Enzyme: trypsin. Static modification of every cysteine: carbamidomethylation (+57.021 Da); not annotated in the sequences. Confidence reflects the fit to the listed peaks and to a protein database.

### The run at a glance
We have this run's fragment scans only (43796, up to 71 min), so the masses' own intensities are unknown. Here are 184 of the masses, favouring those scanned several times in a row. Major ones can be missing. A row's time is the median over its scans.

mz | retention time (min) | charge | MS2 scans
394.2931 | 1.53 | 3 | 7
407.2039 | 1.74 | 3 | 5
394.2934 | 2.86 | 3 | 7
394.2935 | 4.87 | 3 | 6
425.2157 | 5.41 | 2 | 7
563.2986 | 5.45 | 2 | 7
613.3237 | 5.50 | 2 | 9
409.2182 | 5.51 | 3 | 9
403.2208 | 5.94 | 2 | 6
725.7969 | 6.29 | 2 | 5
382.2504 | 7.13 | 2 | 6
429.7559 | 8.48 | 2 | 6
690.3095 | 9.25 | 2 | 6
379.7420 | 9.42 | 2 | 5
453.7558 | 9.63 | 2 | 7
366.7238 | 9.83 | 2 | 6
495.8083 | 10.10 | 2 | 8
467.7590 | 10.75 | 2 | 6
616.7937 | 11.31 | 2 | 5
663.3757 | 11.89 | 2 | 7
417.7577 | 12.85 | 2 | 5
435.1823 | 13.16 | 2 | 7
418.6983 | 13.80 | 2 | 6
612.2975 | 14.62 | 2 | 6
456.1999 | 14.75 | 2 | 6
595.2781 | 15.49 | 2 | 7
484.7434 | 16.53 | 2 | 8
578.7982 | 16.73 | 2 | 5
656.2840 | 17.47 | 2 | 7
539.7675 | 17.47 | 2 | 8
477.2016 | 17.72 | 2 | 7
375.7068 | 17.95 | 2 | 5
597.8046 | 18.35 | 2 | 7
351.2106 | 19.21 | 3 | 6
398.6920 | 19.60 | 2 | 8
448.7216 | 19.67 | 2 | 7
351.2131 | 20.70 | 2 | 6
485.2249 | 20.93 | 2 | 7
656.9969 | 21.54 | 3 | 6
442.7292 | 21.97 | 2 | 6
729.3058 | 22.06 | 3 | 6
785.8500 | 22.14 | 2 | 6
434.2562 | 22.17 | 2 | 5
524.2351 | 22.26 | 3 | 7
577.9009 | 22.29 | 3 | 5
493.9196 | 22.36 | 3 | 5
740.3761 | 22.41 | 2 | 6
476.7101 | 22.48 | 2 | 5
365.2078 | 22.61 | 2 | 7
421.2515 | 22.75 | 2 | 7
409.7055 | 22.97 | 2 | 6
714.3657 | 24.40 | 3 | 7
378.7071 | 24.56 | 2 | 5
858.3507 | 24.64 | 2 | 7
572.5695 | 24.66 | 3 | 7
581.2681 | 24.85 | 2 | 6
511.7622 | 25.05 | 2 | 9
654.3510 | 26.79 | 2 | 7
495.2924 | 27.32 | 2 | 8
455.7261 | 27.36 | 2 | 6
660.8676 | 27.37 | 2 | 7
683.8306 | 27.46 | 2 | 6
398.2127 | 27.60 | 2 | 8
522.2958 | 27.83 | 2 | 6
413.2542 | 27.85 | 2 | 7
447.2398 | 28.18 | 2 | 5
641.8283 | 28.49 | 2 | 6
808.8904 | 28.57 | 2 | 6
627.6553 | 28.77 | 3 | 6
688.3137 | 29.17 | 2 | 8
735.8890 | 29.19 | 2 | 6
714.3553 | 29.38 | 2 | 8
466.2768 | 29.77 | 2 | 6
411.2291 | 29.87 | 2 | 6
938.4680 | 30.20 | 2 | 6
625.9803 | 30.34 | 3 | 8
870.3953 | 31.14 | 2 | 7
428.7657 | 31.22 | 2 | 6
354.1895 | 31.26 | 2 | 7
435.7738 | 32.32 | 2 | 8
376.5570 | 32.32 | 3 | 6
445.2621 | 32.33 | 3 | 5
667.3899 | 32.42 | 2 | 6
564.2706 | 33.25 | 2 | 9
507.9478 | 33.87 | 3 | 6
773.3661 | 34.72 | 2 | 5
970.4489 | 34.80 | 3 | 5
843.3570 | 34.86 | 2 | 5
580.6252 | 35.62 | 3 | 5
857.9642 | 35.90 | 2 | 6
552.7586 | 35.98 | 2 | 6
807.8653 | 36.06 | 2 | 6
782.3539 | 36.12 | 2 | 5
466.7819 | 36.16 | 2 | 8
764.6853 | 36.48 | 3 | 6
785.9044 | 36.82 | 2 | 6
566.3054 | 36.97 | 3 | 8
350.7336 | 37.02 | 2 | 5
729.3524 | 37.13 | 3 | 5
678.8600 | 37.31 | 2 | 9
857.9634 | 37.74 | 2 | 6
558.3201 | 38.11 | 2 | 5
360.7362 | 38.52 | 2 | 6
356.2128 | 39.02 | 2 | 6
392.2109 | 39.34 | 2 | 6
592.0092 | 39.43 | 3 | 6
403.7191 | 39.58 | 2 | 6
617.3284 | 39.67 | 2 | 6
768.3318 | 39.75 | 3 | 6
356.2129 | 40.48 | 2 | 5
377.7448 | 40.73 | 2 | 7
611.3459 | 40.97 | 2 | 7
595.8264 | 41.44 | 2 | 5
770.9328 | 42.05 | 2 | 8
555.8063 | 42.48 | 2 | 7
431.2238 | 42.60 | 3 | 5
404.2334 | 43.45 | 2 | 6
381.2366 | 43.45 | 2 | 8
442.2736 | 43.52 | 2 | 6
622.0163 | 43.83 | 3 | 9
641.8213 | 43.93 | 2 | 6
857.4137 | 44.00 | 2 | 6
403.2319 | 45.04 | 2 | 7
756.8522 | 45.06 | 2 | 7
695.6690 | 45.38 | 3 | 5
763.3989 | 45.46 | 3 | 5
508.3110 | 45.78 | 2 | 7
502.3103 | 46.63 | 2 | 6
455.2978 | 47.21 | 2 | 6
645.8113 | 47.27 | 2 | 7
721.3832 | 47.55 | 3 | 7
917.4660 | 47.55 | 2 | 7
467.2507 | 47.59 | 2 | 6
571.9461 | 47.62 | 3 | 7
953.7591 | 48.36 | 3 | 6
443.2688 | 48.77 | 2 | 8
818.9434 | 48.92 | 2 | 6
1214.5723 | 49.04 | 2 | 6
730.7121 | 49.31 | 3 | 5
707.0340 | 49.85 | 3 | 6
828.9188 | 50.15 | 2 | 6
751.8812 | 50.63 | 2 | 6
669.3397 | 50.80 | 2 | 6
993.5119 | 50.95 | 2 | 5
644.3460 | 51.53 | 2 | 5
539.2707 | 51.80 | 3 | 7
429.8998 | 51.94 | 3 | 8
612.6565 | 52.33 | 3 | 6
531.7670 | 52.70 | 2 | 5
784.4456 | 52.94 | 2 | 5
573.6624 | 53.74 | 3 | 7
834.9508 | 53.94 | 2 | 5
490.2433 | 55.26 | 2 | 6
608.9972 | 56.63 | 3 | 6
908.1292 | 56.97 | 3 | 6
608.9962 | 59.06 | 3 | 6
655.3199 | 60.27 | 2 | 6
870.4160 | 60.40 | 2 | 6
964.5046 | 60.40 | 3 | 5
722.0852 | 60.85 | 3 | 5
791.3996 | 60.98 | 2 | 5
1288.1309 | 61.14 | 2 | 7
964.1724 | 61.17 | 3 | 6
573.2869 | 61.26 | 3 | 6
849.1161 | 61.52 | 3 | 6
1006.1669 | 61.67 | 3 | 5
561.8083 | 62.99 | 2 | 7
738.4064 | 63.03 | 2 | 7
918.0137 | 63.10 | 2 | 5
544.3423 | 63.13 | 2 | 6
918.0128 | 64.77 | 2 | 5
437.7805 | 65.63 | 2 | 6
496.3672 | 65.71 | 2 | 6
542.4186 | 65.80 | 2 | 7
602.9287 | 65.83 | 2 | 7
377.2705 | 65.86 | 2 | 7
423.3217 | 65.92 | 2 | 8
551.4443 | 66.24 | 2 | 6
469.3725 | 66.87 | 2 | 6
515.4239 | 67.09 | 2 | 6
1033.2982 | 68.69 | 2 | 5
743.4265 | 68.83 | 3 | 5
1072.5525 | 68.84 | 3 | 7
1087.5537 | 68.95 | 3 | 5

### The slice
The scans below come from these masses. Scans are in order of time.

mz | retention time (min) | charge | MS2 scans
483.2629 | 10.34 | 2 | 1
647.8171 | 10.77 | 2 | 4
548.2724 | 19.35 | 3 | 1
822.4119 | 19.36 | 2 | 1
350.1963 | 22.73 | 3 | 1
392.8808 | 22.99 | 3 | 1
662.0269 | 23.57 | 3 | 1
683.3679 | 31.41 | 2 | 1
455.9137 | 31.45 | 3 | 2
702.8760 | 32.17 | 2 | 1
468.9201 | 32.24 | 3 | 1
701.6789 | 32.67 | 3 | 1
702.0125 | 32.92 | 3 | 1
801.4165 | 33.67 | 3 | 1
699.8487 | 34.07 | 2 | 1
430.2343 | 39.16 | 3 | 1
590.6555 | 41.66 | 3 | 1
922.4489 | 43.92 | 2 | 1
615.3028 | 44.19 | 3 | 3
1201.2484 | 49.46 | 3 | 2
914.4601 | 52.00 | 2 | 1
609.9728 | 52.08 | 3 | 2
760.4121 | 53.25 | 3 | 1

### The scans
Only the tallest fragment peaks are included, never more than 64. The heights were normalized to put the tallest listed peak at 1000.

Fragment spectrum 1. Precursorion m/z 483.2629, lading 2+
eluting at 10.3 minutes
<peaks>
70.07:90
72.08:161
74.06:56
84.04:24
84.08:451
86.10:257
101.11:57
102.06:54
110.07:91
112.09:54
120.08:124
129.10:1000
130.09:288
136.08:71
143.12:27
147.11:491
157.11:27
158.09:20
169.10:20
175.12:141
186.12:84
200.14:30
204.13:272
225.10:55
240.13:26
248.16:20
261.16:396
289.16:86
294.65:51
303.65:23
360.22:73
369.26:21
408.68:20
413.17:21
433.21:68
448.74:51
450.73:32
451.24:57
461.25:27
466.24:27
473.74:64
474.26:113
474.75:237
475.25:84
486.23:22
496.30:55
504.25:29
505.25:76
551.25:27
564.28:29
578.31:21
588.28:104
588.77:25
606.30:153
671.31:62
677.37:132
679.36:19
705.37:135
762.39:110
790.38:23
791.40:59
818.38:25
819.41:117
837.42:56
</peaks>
Matches:
- RYNATVGGK: moderate
Peak labels: 72.08 -> imm. V, 74.06 -> imm. T, 84.08 -> imm. K-NH3, 101.11 -> imm. K, 112.09 -> imm. R-NH3, 129.10 -> y1-H2O, 130.09 -> y1-NH3, 136.08 -> imm. Y, 147.11 -> y1, 186.12 -> y2-H2O, 204.13 -> y2, 261.16 -> y3, 294.65 -> b5-H2O++, 303.65 -> b5++, 360.22 -> y4, 474.26 -> precursor-H2O++, 474.75 -> precursor-NH3++, 505.25 -> b4, 578.31 -> a5, 606.30 -> b5, 677.37 -> a6, 705.37 -> b6, 762.39 -> b7, 791.40 -> y8-H2O, 819.41 -> b8

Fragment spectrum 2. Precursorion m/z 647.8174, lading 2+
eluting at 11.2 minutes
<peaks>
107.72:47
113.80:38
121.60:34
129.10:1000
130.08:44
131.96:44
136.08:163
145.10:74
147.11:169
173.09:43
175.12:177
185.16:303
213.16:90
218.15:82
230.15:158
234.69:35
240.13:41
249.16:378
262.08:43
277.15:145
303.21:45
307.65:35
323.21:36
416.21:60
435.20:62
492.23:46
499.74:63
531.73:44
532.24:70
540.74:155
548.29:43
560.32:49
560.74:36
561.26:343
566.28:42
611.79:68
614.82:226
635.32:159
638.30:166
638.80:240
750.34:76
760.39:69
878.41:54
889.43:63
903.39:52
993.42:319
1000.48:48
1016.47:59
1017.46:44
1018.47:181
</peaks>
Matches:
- ATKDQDSLGCAK as its M+1 isotope: high
Peak labels: 129.10 -> y1-H2O, 130.08 -> y1-NH3, 145.10 -> a2, 147.11 -> y1, 173.09 -> b2, 218.15 -> y2, 435.20 -> y4, 548.29 -> y5, 561.26 -> y10++, 611.79 -> y11++, 635.32 -> y6, 638.30 -> precursor-H2O++, 638.80 -> precursor-NH3++, 750.34 -> y7, 878.41 -> y8, 993.42 -> y9

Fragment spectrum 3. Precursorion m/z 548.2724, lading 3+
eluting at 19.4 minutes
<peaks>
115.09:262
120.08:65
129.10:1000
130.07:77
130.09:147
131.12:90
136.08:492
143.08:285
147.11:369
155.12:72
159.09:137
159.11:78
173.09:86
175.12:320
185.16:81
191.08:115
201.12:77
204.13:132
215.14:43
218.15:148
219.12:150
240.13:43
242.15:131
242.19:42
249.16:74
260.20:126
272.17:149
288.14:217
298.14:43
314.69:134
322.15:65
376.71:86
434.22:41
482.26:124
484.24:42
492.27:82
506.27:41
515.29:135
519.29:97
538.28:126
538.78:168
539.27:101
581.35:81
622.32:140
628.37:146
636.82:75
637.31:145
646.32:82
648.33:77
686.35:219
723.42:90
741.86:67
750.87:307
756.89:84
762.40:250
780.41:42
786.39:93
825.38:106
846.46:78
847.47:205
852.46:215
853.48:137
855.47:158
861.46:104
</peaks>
Matches:
- AAEQGRADDTPEAIAK: high
Peak labels: 115.09 -> a2, 129.10 -> y1-H2O, 130.09 -> y1-NH3, 143.08 -> b2, 147.11 -> y1, 201.12 -> y2-NH3, 218.15 -> y2, 298.14 -> int PEA, 314.69 -> y6++, 622.32 -> y12++, 628.37 -> y6, 686.35 -> y13++, 741.86 -> y14-H2O++, 750.87 -> y14++, 786.39 -> y15++
Probable second peptide in the scan: KHINTWVAEKTEGK/3 at m/z 547.63, with 204.13 -> y2, 434.22 -> y4, 762.40 -> y7, 780.41 -> b6, 861.46 -> y8

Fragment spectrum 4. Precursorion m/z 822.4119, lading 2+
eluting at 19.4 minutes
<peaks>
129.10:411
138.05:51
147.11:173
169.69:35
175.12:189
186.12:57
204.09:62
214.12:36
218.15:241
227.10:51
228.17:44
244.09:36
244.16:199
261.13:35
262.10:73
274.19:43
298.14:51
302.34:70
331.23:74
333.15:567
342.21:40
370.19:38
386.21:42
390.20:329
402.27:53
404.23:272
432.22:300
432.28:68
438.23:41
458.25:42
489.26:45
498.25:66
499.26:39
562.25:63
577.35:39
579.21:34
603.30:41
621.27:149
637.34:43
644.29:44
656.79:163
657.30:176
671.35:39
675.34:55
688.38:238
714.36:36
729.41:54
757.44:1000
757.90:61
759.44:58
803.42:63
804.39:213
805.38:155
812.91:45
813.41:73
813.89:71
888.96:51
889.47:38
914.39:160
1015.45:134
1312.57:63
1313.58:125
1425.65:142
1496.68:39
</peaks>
Matches:
- AAEQGRADDTPEAIAK as its M+1 isotope: moderate
Peak labels: 129.10 -> y1-H2O, 147.11 -> y1, 218.15 -> y2, 298.14 -> int PEA, 331.23 -> y3, 402.27 -> y4, 621.27 -> b12++, 656.79 -> b13++, 729.41 -> y7, 812.91 -> precursor-H2O++, 813.41 -> precursor-H2O++ M+1, 914.39 -> b9, 1015.45 -> b10, 1312.57 -> b13, 1313.58 -> b13 M+1, 1425.65 -> b14, 1496.68 -> b15

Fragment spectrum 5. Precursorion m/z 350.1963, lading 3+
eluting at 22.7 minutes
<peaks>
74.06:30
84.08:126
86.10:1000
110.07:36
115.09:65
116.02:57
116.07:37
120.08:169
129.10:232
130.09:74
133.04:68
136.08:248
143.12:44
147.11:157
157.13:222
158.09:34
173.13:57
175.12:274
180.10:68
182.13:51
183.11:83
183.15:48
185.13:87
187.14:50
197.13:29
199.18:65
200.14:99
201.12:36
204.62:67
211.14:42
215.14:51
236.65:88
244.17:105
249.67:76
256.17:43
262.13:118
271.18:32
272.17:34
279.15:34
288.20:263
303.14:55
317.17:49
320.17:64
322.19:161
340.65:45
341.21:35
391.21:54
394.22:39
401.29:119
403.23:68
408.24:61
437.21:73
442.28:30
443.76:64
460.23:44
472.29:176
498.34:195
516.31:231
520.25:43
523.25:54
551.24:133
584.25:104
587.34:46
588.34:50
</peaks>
Matches:
- YRACPLIR: very high
Peak labels: 86.10 -> imm. L/I, 133.04 -> imm. C(cam), 136.08 -> imm. Y, 158.09 -> y1-NH3, 175.12 -> y1, 249.67 -> y4++, 271.18 -> y2-NH3, 288.20 -> y2, 303.14 -> b2-NH3, 320.17 -> b2, 391.21 -> b3, 401.29 -> y3, 498.34 -> y4, 523.25 -> a4, 551.24 -> b4

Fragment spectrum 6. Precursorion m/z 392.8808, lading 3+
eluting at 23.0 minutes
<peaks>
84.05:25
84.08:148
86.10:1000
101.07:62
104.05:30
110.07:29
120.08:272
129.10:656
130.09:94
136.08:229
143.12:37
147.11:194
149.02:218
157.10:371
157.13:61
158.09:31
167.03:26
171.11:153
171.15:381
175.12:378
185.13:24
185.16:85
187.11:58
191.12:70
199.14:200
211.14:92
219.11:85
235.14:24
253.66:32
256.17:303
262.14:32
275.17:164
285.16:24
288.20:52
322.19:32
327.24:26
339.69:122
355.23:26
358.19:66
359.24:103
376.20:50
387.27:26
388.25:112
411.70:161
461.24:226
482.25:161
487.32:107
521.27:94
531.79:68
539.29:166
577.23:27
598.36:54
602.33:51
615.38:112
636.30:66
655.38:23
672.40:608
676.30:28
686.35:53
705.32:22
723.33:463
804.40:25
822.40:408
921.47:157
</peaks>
Matches:
- VGVVVSDKMDK: very high
Peak labels: 84.08 -> imm. K-NH3, 104.05 -> imm. M, 129.10 -> a2, 130.09 -> y1-NH3, 147.11 -> y1, 157.10 -> b2, 256.17 -> b3, 262.14 -> y2, 327.24 -> a4, 355.23 -> b4, 411.70 -> y7++, 461.24 -> y8++, 521.27 -> y4, 539.29 -> y10++, 636.30 -> y5, 705.32 -> y6-H2O, 723.33 -> y6, 822.40 -> y7, 921.47 -> y8

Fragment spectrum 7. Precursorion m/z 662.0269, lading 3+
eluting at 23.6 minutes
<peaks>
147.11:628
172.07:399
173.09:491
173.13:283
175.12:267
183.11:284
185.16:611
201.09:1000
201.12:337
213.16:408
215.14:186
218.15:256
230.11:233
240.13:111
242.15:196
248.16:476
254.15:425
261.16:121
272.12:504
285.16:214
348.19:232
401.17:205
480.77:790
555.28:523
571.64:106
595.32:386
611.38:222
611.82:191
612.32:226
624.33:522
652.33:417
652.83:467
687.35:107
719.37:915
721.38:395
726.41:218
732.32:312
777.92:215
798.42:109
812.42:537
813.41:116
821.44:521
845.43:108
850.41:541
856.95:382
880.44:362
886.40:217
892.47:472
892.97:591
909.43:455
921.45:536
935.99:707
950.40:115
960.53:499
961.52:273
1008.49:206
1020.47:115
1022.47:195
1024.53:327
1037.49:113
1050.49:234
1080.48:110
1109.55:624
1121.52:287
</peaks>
Matches:
- ISAASLKESHPHDIHITK: very high
Peak labels: 147.11 -> y1, 173.13 -> a2, 183.11 -> b2-H2O, 201.12 -> b2, 230.11 -> int SAA, 248.16 -> y2, 254.15 -> b3-H2O, 480.77 -> y8++, 571.64 -> y15+++, 595.32 -> y16+++, 611.38 -> y5, 624.33 -> y17+++, 687.35 -> b13++, 721.38 -> y12++, 726.41 -> y6, 777.92 -> y13++, 812.42 -> b15++, 821.44 -> y14++, 856.95 -> y15++, 892.47 -> y16++, 892.97 -> y16++ M+1, 935.99 -> y17++, 960.53 -> y8, 1024.53 -> b10

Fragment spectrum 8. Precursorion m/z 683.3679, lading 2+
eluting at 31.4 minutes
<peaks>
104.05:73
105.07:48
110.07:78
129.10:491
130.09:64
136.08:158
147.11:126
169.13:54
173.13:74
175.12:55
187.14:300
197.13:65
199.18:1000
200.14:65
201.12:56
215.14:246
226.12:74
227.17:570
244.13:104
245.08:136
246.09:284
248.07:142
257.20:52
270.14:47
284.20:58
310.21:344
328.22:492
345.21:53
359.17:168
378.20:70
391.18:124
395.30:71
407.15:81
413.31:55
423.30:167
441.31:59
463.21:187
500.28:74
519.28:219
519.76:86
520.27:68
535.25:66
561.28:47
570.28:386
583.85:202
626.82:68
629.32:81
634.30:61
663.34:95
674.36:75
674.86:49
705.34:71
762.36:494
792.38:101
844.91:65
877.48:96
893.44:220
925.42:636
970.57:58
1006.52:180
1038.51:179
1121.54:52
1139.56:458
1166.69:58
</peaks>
Matches:
- LITLYGADKKED: very high
Peak labels: 136.08 -> imm. Y, 187.14 -> int IT-CO, 197.13 -> int IT-H2O, 199.18 -> a2, 215.14 -> int IT, 227.17 -> b2, 244.13 -> int DK, 245.08 -> y2-H2O, 257.20 -> int KK, 310.21 -> b3-H2O, 328.22 -> b3, 378.20 -> int TLY, 391.18 -> y3, 407.15 -> int YGAD, 413.31 -> a4, 423.30 -> b4-H2O, 441.31 -> b4, 463.21 -> y8++, 519.28 -> y4, 519.76 -> y9++, 561.28 -> y10-H2O++, 570.28 -> y10++, 626.82 -> y11++, 634.30 -> y5, 674.36 -> precursor-H2O++, 674.86 -> precursor-NH3++, 705.34 -> y6, 762.36 -> y7, 925.42 -> y8, 1038.51 -> y9, 1121.54 -> y10-H2O, 1139.56 -> y10

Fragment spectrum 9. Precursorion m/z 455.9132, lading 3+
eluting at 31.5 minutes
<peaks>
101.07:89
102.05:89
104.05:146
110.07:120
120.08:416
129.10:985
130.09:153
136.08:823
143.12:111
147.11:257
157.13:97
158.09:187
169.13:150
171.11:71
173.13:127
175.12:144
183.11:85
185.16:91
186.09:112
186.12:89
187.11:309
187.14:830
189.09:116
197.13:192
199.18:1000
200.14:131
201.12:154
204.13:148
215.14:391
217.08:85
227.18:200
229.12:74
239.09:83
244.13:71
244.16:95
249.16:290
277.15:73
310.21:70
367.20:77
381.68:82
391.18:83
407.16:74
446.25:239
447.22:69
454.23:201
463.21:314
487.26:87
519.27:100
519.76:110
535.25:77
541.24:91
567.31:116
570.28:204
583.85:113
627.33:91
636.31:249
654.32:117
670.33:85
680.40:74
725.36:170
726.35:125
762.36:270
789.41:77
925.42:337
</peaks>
Same neutral mass as scan 8, in a different charge state and at about the same time. Recurring here: scan 8's b2, y3, y4, y7, y8, y8++, y9++ and y10++.
Matches:
- LITLYGADKKED: very high
Peak labels: 102.05 -> imm. E, 136.08 -> imm. Y, 199.18 -> a2, 227.18 -> b2, 310.21 -> b3-H2O, 381.68 -> y7++, 391.18 -> y3, 407.16 -> int YGAD, 463.21 -> y8++, 519.27 -> y4, 519.76 -> y9++, 570.28 -> y10++, 762.36 -> y7, 925.42 -> y8

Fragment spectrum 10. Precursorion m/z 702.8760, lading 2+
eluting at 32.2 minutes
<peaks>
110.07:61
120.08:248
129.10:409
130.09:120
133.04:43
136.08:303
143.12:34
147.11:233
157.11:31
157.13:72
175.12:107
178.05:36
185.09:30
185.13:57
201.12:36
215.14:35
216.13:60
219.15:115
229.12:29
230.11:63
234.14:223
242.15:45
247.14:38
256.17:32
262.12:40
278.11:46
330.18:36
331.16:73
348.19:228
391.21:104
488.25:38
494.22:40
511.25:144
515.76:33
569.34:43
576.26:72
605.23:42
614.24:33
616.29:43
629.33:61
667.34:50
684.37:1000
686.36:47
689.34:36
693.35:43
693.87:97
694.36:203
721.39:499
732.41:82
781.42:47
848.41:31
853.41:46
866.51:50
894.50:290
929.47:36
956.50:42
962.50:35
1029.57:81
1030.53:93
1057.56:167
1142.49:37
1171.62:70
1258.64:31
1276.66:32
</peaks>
Matches:
- REVLADPLYNSK: very high
Peak labels: 129.10 -> y1-H2O, 130.09 -> y1-NH3, 136.08 -> imm. Y, 147.11 -> y1, 157.13 -> int LA-CO, 185.13 -> int LA, 201.12 -> int EV-CO, 216.13 -> y2-H2O, 229.12 -> int EV, 234.14 -> y2, 278.11 -> int YN, 330.18 -> y3-H2O, 331.16 -> y3-NH3, 348.19 -> y3, 391.21 -> b7++, 488.25 -> int PLYN, 494.22 -> y4-NH3, 511.25 -> y4, 569.34 -> b5, 667.34 -> b6-NH3, 684.37 -> b6, 693.87 -> precursor-H2O++, 694.36 -> precursor-NH3++, 721.39 -> y6, 781.42 -> b7, 866.51 -> a8, 894.50 -> b8, 1029.57 -> a9, 1057.56 -> b9, 1171.62 -> b10, 1258.64 -> b11

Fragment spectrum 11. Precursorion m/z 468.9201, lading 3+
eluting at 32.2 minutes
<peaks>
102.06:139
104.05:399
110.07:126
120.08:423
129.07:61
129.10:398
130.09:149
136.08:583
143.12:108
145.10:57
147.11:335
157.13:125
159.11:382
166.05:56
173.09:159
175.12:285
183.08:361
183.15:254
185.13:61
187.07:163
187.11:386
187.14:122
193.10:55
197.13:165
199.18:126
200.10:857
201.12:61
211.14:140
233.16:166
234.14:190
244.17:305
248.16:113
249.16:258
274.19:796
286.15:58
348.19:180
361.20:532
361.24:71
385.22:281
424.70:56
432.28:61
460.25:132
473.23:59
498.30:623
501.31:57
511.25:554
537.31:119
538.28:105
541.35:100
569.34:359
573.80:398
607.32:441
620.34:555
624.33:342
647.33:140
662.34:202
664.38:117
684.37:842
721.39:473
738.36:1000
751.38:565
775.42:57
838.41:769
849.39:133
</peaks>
The same neutral mass as scan 10, at another charge and at about the same time. Recurring here: scan 10's b5, b6, y1, y2, y3, y4 and y6.
Matches:
- REVLADPLYNSK: very high
Peak labels: 102.06 -> imm. E, 129.10 -> y1-H2O, 130.09 -> y1-NH3, 136.08 -> imm. Y, 147.11 -> y1, 234.14 -> y2, 348.19 -> y3, 361.20 -> y6++, 385.22 -> b3, 498.30 -> b4, 511.25 -> y4, 541.35 -> a5, 569.34 -> b5, 624.33 -> y5, 684.37 -> b6, 721.39 -> y6

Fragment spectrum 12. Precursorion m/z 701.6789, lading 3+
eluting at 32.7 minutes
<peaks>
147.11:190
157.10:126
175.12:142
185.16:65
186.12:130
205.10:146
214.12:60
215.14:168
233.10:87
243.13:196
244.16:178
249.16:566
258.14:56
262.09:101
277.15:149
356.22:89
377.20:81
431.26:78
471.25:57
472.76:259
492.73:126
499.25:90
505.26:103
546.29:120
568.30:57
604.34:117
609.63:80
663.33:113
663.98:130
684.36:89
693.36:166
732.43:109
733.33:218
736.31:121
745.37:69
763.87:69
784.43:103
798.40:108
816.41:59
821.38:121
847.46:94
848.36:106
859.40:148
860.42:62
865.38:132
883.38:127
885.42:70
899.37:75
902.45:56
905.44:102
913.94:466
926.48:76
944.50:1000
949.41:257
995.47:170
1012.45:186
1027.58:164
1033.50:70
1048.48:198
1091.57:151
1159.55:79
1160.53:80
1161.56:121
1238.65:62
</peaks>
Matches:
- LYGKDCQFFPDKVQTEK: very high
Peak labels: 147.11 -> y1, 186.12 -> int GK, 249.16 -> a2, 258.14 -> y2-H2O, 277.15 -> b2, 377.20 -> y3, 471.25 -> int DKVQ, 472.76 -> y8++, 505.26 -> y4, 546.29 -> y9++, 604.34 -> y5, 609.63 -> y15+++, 663.98 -> y16+++, 732.43 -> y6, 763.87 -> y12++, 821.38 -> y13++, 847.46 -> y7, 848.36 -> b7-NH3, 865.38 -> b7, 885.42 -> y14++, 905.44 -> b15-H2O++, 913.94 -> y15++, 944.50 -> y8, 995.47 -> y16++, 1012.45 -> b8, 1091.57 -> y9, 1238.65 -> y10

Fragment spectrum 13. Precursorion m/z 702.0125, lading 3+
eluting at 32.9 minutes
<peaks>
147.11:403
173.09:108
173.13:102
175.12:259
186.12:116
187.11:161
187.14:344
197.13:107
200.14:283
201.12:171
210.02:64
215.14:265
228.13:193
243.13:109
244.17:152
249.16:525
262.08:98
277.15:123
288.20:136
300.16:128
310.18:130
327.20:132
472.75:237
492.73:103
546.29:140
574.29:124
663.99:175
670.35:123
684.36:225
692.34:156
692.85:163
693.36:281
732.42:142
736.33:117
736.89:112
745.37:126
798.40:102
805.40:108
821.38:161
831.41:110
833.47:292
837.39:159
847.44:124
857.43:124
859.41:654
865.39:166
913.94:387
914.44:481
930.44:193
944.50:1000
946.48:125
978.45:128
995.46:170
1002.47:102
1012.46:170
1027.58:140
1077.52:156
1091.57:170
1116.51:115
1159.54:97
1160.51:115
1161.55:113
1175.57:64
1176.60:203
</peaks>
Matches:
- LYGKDCQFFPDKVQTEK as its M+1 isotope: very high
Peak labels: 147.11 -> y1, 249.16 -> a2, 277.15 -> b2, 472.75 -> y8++, 546.29 -> y9++, 663.99 -> y16+++, 732.42 -> y6, 821.38 -> y13++, 837.39 -> a7, 847.44 -> y7, 865.39 -> b7, 913.94 -> y15++, 914.44 -> b15++, 944.50 -> y8, 995.46 -> y16++, 1012.46 -> b8, 1091.57 -> y9

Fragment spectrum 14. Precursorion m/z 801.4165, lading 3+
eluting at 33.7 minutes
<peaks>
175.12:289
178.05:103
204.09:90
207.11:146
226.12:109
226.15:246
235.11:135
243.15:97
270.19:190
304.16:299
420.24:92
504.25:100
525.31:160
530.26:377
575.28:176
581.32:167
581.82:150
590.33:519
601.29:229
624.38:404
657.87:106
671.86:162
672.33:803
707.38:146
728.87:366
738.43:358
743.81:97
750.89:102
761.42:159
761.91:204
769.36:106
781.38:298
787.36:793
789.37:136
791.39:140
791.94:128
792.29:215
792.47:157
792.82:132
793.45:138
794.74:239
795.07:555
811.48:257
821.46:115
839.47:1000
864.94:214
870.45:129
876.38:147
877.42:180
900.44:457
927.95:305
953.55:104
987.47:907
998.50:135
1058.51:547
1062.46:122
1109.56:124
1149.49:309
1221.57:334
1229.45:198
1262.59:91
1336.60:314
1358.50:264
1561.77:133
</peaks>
Matches:
- RLPSAVNTPKDYASIDAAPEER as its M+2 isotope: very high
Peak labels: 175.12 -> y1, 207.11 -> int YA-CO, 226.15 -> int PK, 235.11 -> int YA, 270.19 -> b2, 304.16 -> y2, 420.24 -> b8++, 504.25 -> int PKDY, 525.31 -> b5, 530.26 -> y4, 575.28 -> int PKDYA, 581.32 -> b11-H2O++, 581.82 -> b11-NH3++, 590.33 -> b11++, 601.29 -> y5, 624.38 -> b6, 671.86 -> b12++, 672.33 -> y6, 707.38 -> b13++, 738.43 -> b7, 750.89 -> b14++, 781.38 -> y14++, 787.36 -> y7, 794.74 -> precursor-H2O+++, 795.07 -> precursor-NH3+++, 811.48 -> a8, 821.46 -> b8-H2O, 839.47 -> b8, 864.94 -> b16++, 900.44 -> y8, 987.47 -> y9, 1058.51 -> y10, 1221.57 -> y11, 1336.60 -> y12, 1561.77 -> y14

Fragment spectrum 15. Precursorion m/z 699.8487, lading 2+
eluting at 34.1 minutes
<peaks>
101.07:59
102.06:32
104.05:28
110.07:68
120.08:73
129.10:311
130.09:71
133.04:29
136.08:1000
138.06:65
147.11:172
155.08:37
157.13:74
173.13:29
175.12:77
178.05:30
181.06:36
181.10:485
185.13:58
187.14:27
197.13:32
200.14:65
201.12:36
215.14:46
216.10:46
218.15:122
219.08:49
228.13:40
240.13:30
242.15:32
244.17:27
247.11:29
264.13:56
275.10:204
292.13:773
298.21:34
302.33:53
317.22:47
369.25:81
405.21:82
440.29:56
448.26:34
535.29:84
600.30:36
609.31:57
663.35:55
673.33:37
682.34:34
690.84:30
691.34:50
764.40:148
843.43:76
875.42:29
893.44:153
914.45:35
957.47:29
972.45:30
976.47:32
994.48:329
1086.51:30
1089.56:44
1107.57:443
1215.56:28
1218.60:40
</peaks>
Matches:
- YQLTETQSMVAK: very high
Peak labels: 101.07 -> imm. Q, 102.06 -> imm. E, 104.05 -> imm. M, 129.10 -> y1-H2O, 130.09 -> y1-NH3, 136.08 -> imm. Y, 147.11 -> y1, 187.14 -> int LT-CO, 197.13 -> int LT-H2O, 200.14 -> y2-H2O, 201.12 -> y2-NH3, 215.14 -> int LT, 216.10 -> int QS, 218.15 -> y2, 219.08 -> int SM, 242.15 -> int QL, 264.13 -> a2, 275.10 -> b2-NH3, 292.13 -> b2, 317.22 -> y3, 405.21 -> b3, 448.26 -> y4, 535.29 -> y5, 609.31 -> y11-H2O++, 663.35 -> y6, 690.84 -> precursor-H2O++, 691.34 -> precursor-NH3++, 764.40 -> y7, 875.42 -> y8-H2O, 893.44 -> y8, 976.47 -> y9-H2O, 994.48 -> y9, 1089.56 -> y10-H2O, 1107.57 -> y10, 1218.60 -> y11-NH3

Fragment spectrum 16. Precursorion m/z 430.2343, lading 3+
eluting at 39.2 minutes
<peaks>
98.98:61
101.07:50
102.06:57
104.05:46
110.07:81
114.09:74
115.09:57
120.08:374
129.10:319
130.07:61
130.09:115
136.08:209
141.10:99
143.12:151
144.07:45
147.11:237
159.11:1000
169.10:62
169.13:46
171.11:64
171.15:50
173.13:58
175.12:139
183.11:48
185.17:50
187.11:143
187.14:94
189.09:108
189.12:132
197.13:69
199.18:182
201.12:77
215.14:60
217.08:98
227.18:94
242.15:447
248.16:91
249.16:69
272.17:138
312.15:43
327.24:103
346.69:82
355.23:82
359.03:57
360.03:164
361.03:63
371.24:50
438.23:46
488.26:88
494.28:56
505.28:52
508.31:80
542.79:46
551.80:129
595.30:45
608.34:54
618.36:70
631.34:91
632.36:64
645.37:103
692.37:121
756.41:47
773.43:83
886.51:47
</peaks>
Matches:
- SVDTIQHFLTK: very high
Peak labels: 101.07 -> imm. Q, 110.07 -> imm. H, 120.08 -> imm. F, 129.10 -> y1-H2O, 130.09 -> y1-NH3, 147.11 -> y1, 159.11 -> a2, 169.10 -> b2-H2O, 187.11 -> b2, 248.16 -> y2, 494.28 -> y8++, 508.31 -> y4, 542.79 -> y9-H2O++, 551.80 -> y9++, 645.37 -> y5, 756.41 -> y6-NH3, 773.43 -> y6, 886.51 -> y7

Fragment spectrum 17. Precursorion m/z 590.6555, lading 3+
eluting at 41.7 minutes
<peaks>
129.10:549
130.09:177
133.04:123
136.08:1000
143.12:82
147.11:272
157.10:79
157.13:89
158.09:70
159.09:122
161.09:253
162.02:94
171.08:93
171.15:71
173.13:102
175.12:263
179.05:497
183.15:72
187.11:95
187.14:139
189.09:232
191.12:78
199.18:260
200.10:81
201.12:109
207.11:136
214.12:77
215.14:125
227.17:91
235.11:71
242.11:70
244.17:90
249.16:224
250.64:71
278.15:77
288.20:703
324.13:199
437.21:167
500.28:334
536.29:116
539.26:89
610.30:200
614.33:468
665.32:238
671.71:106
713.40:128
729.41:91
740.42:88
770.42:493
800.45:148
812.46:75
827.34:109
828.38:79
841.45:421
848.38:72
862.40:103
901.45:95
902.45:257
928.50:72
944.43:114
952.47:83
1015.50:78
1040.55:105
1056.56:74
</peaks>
Matches:
- TSADKILAQAGVNPDIR as its M+1 isotope: very high
Peak labels: 158.09 -> y1-NH3, 161.09 -> a2, 171.08 -> b2-H2O, 175.12 -> y1, 189.09 -> b2, 242.11 -> b3-H2O, 250.64 -> y4++, 288.20 -> y2, 500.28 -> y4, 614.33 -> y5, 713.40 -> y6, 729.41 -> b7, 770.42 -> y7, 800.45 -> b8, 841.45 -> y8, 928.50 -> b9, 952.47 -> y9-NH3, 1040.55 -> y10, 1056.56 -> b11

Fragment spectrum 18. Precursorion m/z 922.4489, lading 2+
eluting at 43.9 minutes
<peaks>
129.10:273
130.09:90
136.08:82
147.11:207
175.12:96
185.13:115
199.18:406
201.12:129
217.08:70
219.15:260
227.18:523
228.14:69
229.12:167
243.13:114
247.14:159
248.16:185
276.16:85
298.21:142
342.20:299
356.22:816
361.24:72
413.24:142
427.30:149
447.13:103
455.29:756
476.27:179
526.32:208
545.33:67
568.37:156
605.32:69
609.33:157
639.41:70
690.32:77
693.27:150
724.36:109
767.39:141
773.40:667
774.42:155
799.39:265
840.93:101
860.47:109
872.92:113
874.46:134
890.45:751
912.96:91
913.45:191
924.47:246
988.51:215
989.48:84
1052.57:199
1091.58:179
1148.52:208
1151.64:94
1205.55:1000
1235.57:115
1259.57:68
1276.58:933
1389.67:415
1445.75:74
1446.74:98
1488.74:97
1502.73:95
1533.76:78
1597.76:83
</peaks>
Matches:
- VFSEDDVKSLDTM(+15.99)LTK: high
Peak labels: 129.10 -> y1-H2O, 130.09 -> y1-NH3, 147.11 -> y1, 219.15 -> a2, 247.14 -> b2, 248.16 -> y2, 361.24 -> y3, 545.33 -> y5-CH4SO, 609.33 -> y5, 693.27 -> b6, 724.36 -> y6, 767.39 -> y14-CH4SO++, 799.39 -> y14++, 840.93 -> y15-CH4SO++, 860.47 -> y8-CH4SO, 872.92 -> y15++, 890.45 -> precursor-CH4SO++, 913.45 -> precursor-H2O++, 924.47 -> y8, 1052.57 -> y9, 1151.64 -> y10, 1235.57 -> b11, 1533.76 -> y14-CH4SO, 1597.76 -> y14

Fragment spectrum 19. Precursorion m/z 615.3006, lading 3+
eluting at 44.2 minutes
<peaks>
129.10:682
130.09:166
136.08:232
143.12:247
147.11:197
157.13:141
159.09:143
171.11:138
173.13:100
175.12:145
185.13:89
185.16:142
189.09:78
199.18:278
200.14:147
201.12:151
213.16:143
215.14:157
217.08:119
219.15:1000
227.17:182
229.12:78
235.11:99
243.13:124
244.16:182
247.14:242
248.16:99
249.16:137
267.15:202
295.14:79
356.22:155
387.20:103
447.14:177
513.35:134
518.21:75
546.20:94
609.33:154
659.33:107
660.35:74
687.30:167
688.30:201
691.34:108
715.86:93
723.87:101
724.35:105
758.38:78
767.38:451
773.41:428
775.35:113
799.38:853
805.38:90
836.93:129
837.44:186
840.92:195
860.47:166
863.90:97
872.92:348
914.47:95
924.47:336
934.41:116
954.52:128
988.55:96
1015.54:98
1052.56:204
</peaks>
Same neutral mass as scan 18, in a different charge state and at about the same time. The peaks in common include scan 18's y1, y2, y5, y6, y8, y9, y14++ and y15++.
Matches:
- VFSEDDVKSLDTM(+15.99)LTK: high
Peak labels: 129.10 -> y1-H2O, 130.09 -> y1-NH3, 147.11 -> y1, 219.15 -> a2, 247.14 -> b2, 248.16 -> y2, 447.14 -> int SEDD, 609.33 -> y5, 660.35 -> y6-CH4SO, 691.34 -> y12++, 724.35 -> y6, 767.38 -> y14-CH4SO++, 799.38 -> y14++, 837.44 -> y7, 840.92 -> y15-CH4SO++, 860.47 -> y8-CH4SO, 863.90 -> y15-H2O++, 872.92 -> y15++, 924.47 -> y8, 1052.56 -> y9

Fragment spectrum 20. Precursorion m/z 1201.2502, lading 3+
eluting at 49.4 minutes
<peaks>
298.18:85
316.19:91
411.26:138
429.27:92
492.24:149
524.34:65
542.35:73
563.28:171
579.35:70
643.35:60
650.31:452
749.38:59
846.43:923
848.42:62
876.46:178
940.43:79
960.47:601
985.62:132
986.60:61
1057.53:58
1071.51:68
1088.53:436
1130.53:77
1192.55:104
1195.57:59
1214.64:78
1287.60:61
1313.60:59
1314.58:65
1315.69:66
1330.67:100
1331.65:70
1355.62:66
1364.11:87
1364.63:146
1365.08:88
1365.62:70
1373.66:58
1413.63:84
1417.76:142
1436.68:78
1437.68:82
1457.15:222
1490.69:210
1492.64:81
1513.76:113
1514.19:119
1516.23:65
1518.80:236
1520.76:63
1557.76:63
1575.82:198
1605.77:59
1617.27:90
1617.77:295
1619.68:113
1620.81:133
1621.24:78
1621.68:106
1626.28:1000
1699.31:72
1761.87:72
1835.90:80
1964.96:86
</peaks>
Matches: no confident match

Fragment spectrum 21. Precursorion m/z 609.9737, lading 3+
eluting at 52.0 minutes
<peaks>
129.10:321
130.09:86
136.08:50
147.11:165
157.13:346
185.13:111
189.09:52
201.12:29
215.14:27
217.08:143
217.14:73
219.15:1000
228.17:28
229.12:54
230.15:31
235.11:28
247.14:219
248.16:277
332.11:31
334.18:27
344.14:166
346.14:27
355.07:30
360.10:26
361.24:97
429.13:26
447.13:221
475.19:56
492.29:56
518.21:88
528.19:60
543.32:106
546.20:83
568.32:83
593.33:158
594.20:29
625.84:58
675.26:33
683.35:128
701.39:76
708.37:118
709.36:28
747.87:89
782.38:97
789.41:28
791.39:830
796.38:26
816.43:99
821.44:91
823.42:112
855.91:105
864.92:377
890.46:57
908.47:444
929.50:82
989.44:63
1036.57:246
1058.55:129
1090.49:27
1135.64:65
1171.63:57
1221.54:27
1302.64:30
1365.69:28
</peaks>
Compared with scan 19, this peptide measures about 15.98 Da lighter. The peaks in common include scan 19's b2, y1 and y2. Moved by the same mass, divided by the ion's charge: that scan's y5 to 593.33, y6 to 708.37, y8 to 908.47, y9 to 1036.57, y12++ to 683.35.
Matches:
- VFSEDDVKSLDTMLTK: very high
Peak labels: 129.10 -> y1-H2O, 130.09 -> y1-NH3, 147.11 -> y1, 189.09 -> int SE-CO, 201.12 -> int SL, 215.14 -> int LT, 217.08 -> int SE, 219.15 -> a2, 228.17 -> int VK, 229.12 -> int LD, 230.15 -> y2-H2O, 235.11 -> int FS, 247.14 -> b2, 248.16 -> y2, 332.11 -> int SED, 334.18 -> b3, 360.10 -> int EDD, 361.24 -> y3, 447.13 -> int SEDD, 492.29 -> y4, 568.32 -> y10++, 593.33 -> y5, 625.84 -> y11++, 675.26 -> b6-H2O, 683.35 -> y12++, 708.37 -> y6, 747.87 -> y13++, 791.39 -> y14++, 821.44 -> y7, 855.91 -> y15-H2O++, 864.92 -> y15++, 890.46 -> y8-H2O, 908.47 -> y8, 989.44 -> b9-H2O, 1036.57 -> y9, 1135.64 -> y10, 1365.69 -> y12

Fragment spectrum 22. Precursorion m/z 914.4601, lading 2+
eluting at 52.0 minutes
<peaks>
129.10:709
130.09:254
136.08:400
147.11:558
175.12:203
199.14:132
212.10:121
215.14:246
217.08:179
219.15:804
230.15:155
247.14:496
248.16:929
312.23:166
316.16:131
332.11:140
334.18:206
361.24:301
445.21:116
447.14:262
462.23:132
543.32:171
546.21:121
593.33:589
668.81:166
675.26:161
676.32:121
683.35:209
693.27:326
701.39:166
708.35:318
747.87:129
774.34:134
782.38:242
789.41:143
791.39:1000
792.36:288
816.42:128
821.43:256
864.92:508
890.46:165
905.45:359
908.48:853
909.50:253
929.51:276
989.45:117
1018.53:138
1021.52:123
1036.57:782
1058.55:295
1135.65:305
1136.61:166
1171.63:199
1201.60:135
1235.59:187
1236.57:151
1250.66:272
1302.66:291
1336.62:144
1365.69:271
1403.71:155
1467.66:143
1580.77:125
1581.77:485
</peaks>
The same neutral mass as scan 21, at another charge and at about the same time. Shared peaks include scan 21's y8, y9, y10, y12, y12++, y13++, y14++ and y15++.
Matches:
- VFSEDDVKSLDTMLTK: very high
Peak labels: 129.10 -> y1-H2O, 130.09 -> y1-NH3, 147.11 -> y1, 215.14 -> int LT, 217.08 -> int SE, 219.15 -> a2, 230.15 -> y2-H2O, 247.14 -> b2, 248.16 -> y2, 316.16 -> b3-H2O, 332.11 -> int SED, 334.18 -> b3, 361.24 -> y3, 445.21 -> b4-H2O, 447.14 -> int SEDD, 593.33 -> y5, 668.81 -> b12++, 675.26 -> b6-H2O, 683.35 -> y12++, 693.27 -> b6, 708.35 -> y6, 747.87 -> y13++, 774.34 -> b7-H2O, 782.38 -> b14-NH3++, 791.39 -> y14++, 821.43 -> y7, 864.92 -> y15++, 890.46 -> y8-H2O, 905.45 -> precursor-H2O++, 908.48 -> y8, 989.45 -> b9-H2O, 1036.57 -> y9, 1135.65 -> y10, 1235.59 -> b11, 1250.66 -> y11, 1336.62 -> b12, 1365.69 -> y12, 1467.66 -> b13, 1580.77 -> b14, 1581.77 -> y14

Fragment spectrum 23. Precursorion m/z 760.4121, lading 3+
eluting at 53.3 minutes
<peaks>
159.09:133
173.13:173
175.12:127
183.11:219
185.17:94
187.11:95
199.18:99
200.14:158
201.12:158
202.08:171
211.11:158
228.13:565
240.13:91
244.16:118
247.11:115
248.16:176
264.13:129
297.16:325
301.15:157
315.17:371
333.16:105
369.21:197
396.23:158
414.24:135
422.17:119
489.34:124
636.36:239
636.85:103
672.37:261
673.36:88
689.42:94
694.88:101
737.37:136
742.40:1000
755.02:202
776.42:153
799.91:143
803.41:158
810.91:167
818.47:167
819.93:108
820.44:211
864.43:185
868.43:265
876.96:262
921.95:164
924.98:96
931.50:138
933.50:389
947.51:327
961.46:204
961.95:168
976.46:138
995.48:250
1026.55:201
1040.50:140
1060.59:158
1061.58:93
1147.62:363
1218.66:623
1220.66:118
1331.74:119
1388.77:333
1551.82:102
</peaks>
Matches:
- INSVLNSYGIASIEEAEKITK: very high
Peak labels: 173.13 -> int SI-CO, 183.11 -> int SI-H2O, 187.11 -> int SV, 200.14 -> a2, 201.12 -> int SI, 202.08 -> int NS, 211.11 -> b2-NH3, 228.13 -> b2, 248.16 -> y2, 297.16 -> b3-H2O, 301.15 -> int NSV, 315.17 -> b3, 396.23 -> b4-H2O, 414.24 -> b4, 422.17 -> int NSYG, 489.34 -> y4, 689.42 -> y6, 694.88 -> y13++, 776.42 -> y14++, 818.47 -> y7, 819.93 -> y15++, 876.96 -> y16++, 924.98 -> y17-NH3++, 933.50 -> y17++, 947.51 -> y8, 1026.55 -> y19++, 1060.59 -> y9, 1061.58 -> b10, 1147.62 -> y10, 1218.66 -> y11, 1331.74 -> y12, 1388.77 -> y13, 1551.82 -> y14

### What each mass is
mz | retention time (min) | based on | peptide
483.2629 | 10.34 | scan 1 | RYNATVGGK (uncertain)
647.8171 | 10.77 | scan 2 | ATKDQDSLGCAK as its M+1 isotope
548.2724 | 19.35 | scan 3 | AAEQGRADDTPEAIAK
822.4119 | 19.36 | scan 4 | AAEQGRADDTPEAIAK as its M+1 isotope (uncertain)
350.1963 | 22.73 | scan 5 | YRACPLIR
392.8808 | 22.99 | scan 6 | VGVVVSDKMDK
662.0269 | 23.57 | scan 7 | ISAASLKESHPHDIHITK
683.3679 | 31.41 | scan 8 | LITLYGADKKED
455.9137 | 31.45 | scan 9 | LITLYGADKKED
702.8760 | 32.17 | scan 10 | REVLADPLYNSK
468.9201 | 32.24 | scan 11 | REVLADPLYNSK
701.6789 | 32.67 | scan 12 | LYGKDCQFFPDKVQTEK
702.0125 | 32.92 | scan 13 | LYGKDCQFFPDKVQTEK as its M+1 isotope
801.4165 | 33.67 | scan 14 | RLPSAVNTPKDYASIDAAPEER as its M+2 isotope
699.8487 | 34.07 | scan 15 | YQLTETQSMVAK
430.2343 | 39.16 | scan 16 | SVDTIQHFLTK
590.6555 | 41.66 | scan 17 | TSADKILAQAGVNPDIR as its M+1 isotope
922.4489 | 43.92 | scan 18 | VFSEDDVKSLDTM(+15.99)LTK
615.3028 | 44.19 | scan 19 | VFSEDDVKSLDTM(+15.99)LTK
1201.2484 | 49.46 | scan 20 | unknown
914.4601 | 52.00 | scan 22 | VFSEDDVKSLDTMLTK
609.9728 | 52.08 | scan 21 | VFSEDDVKSLDTMLTK
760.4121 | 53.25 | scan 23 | INSVLNSYGIASIEEAEKITK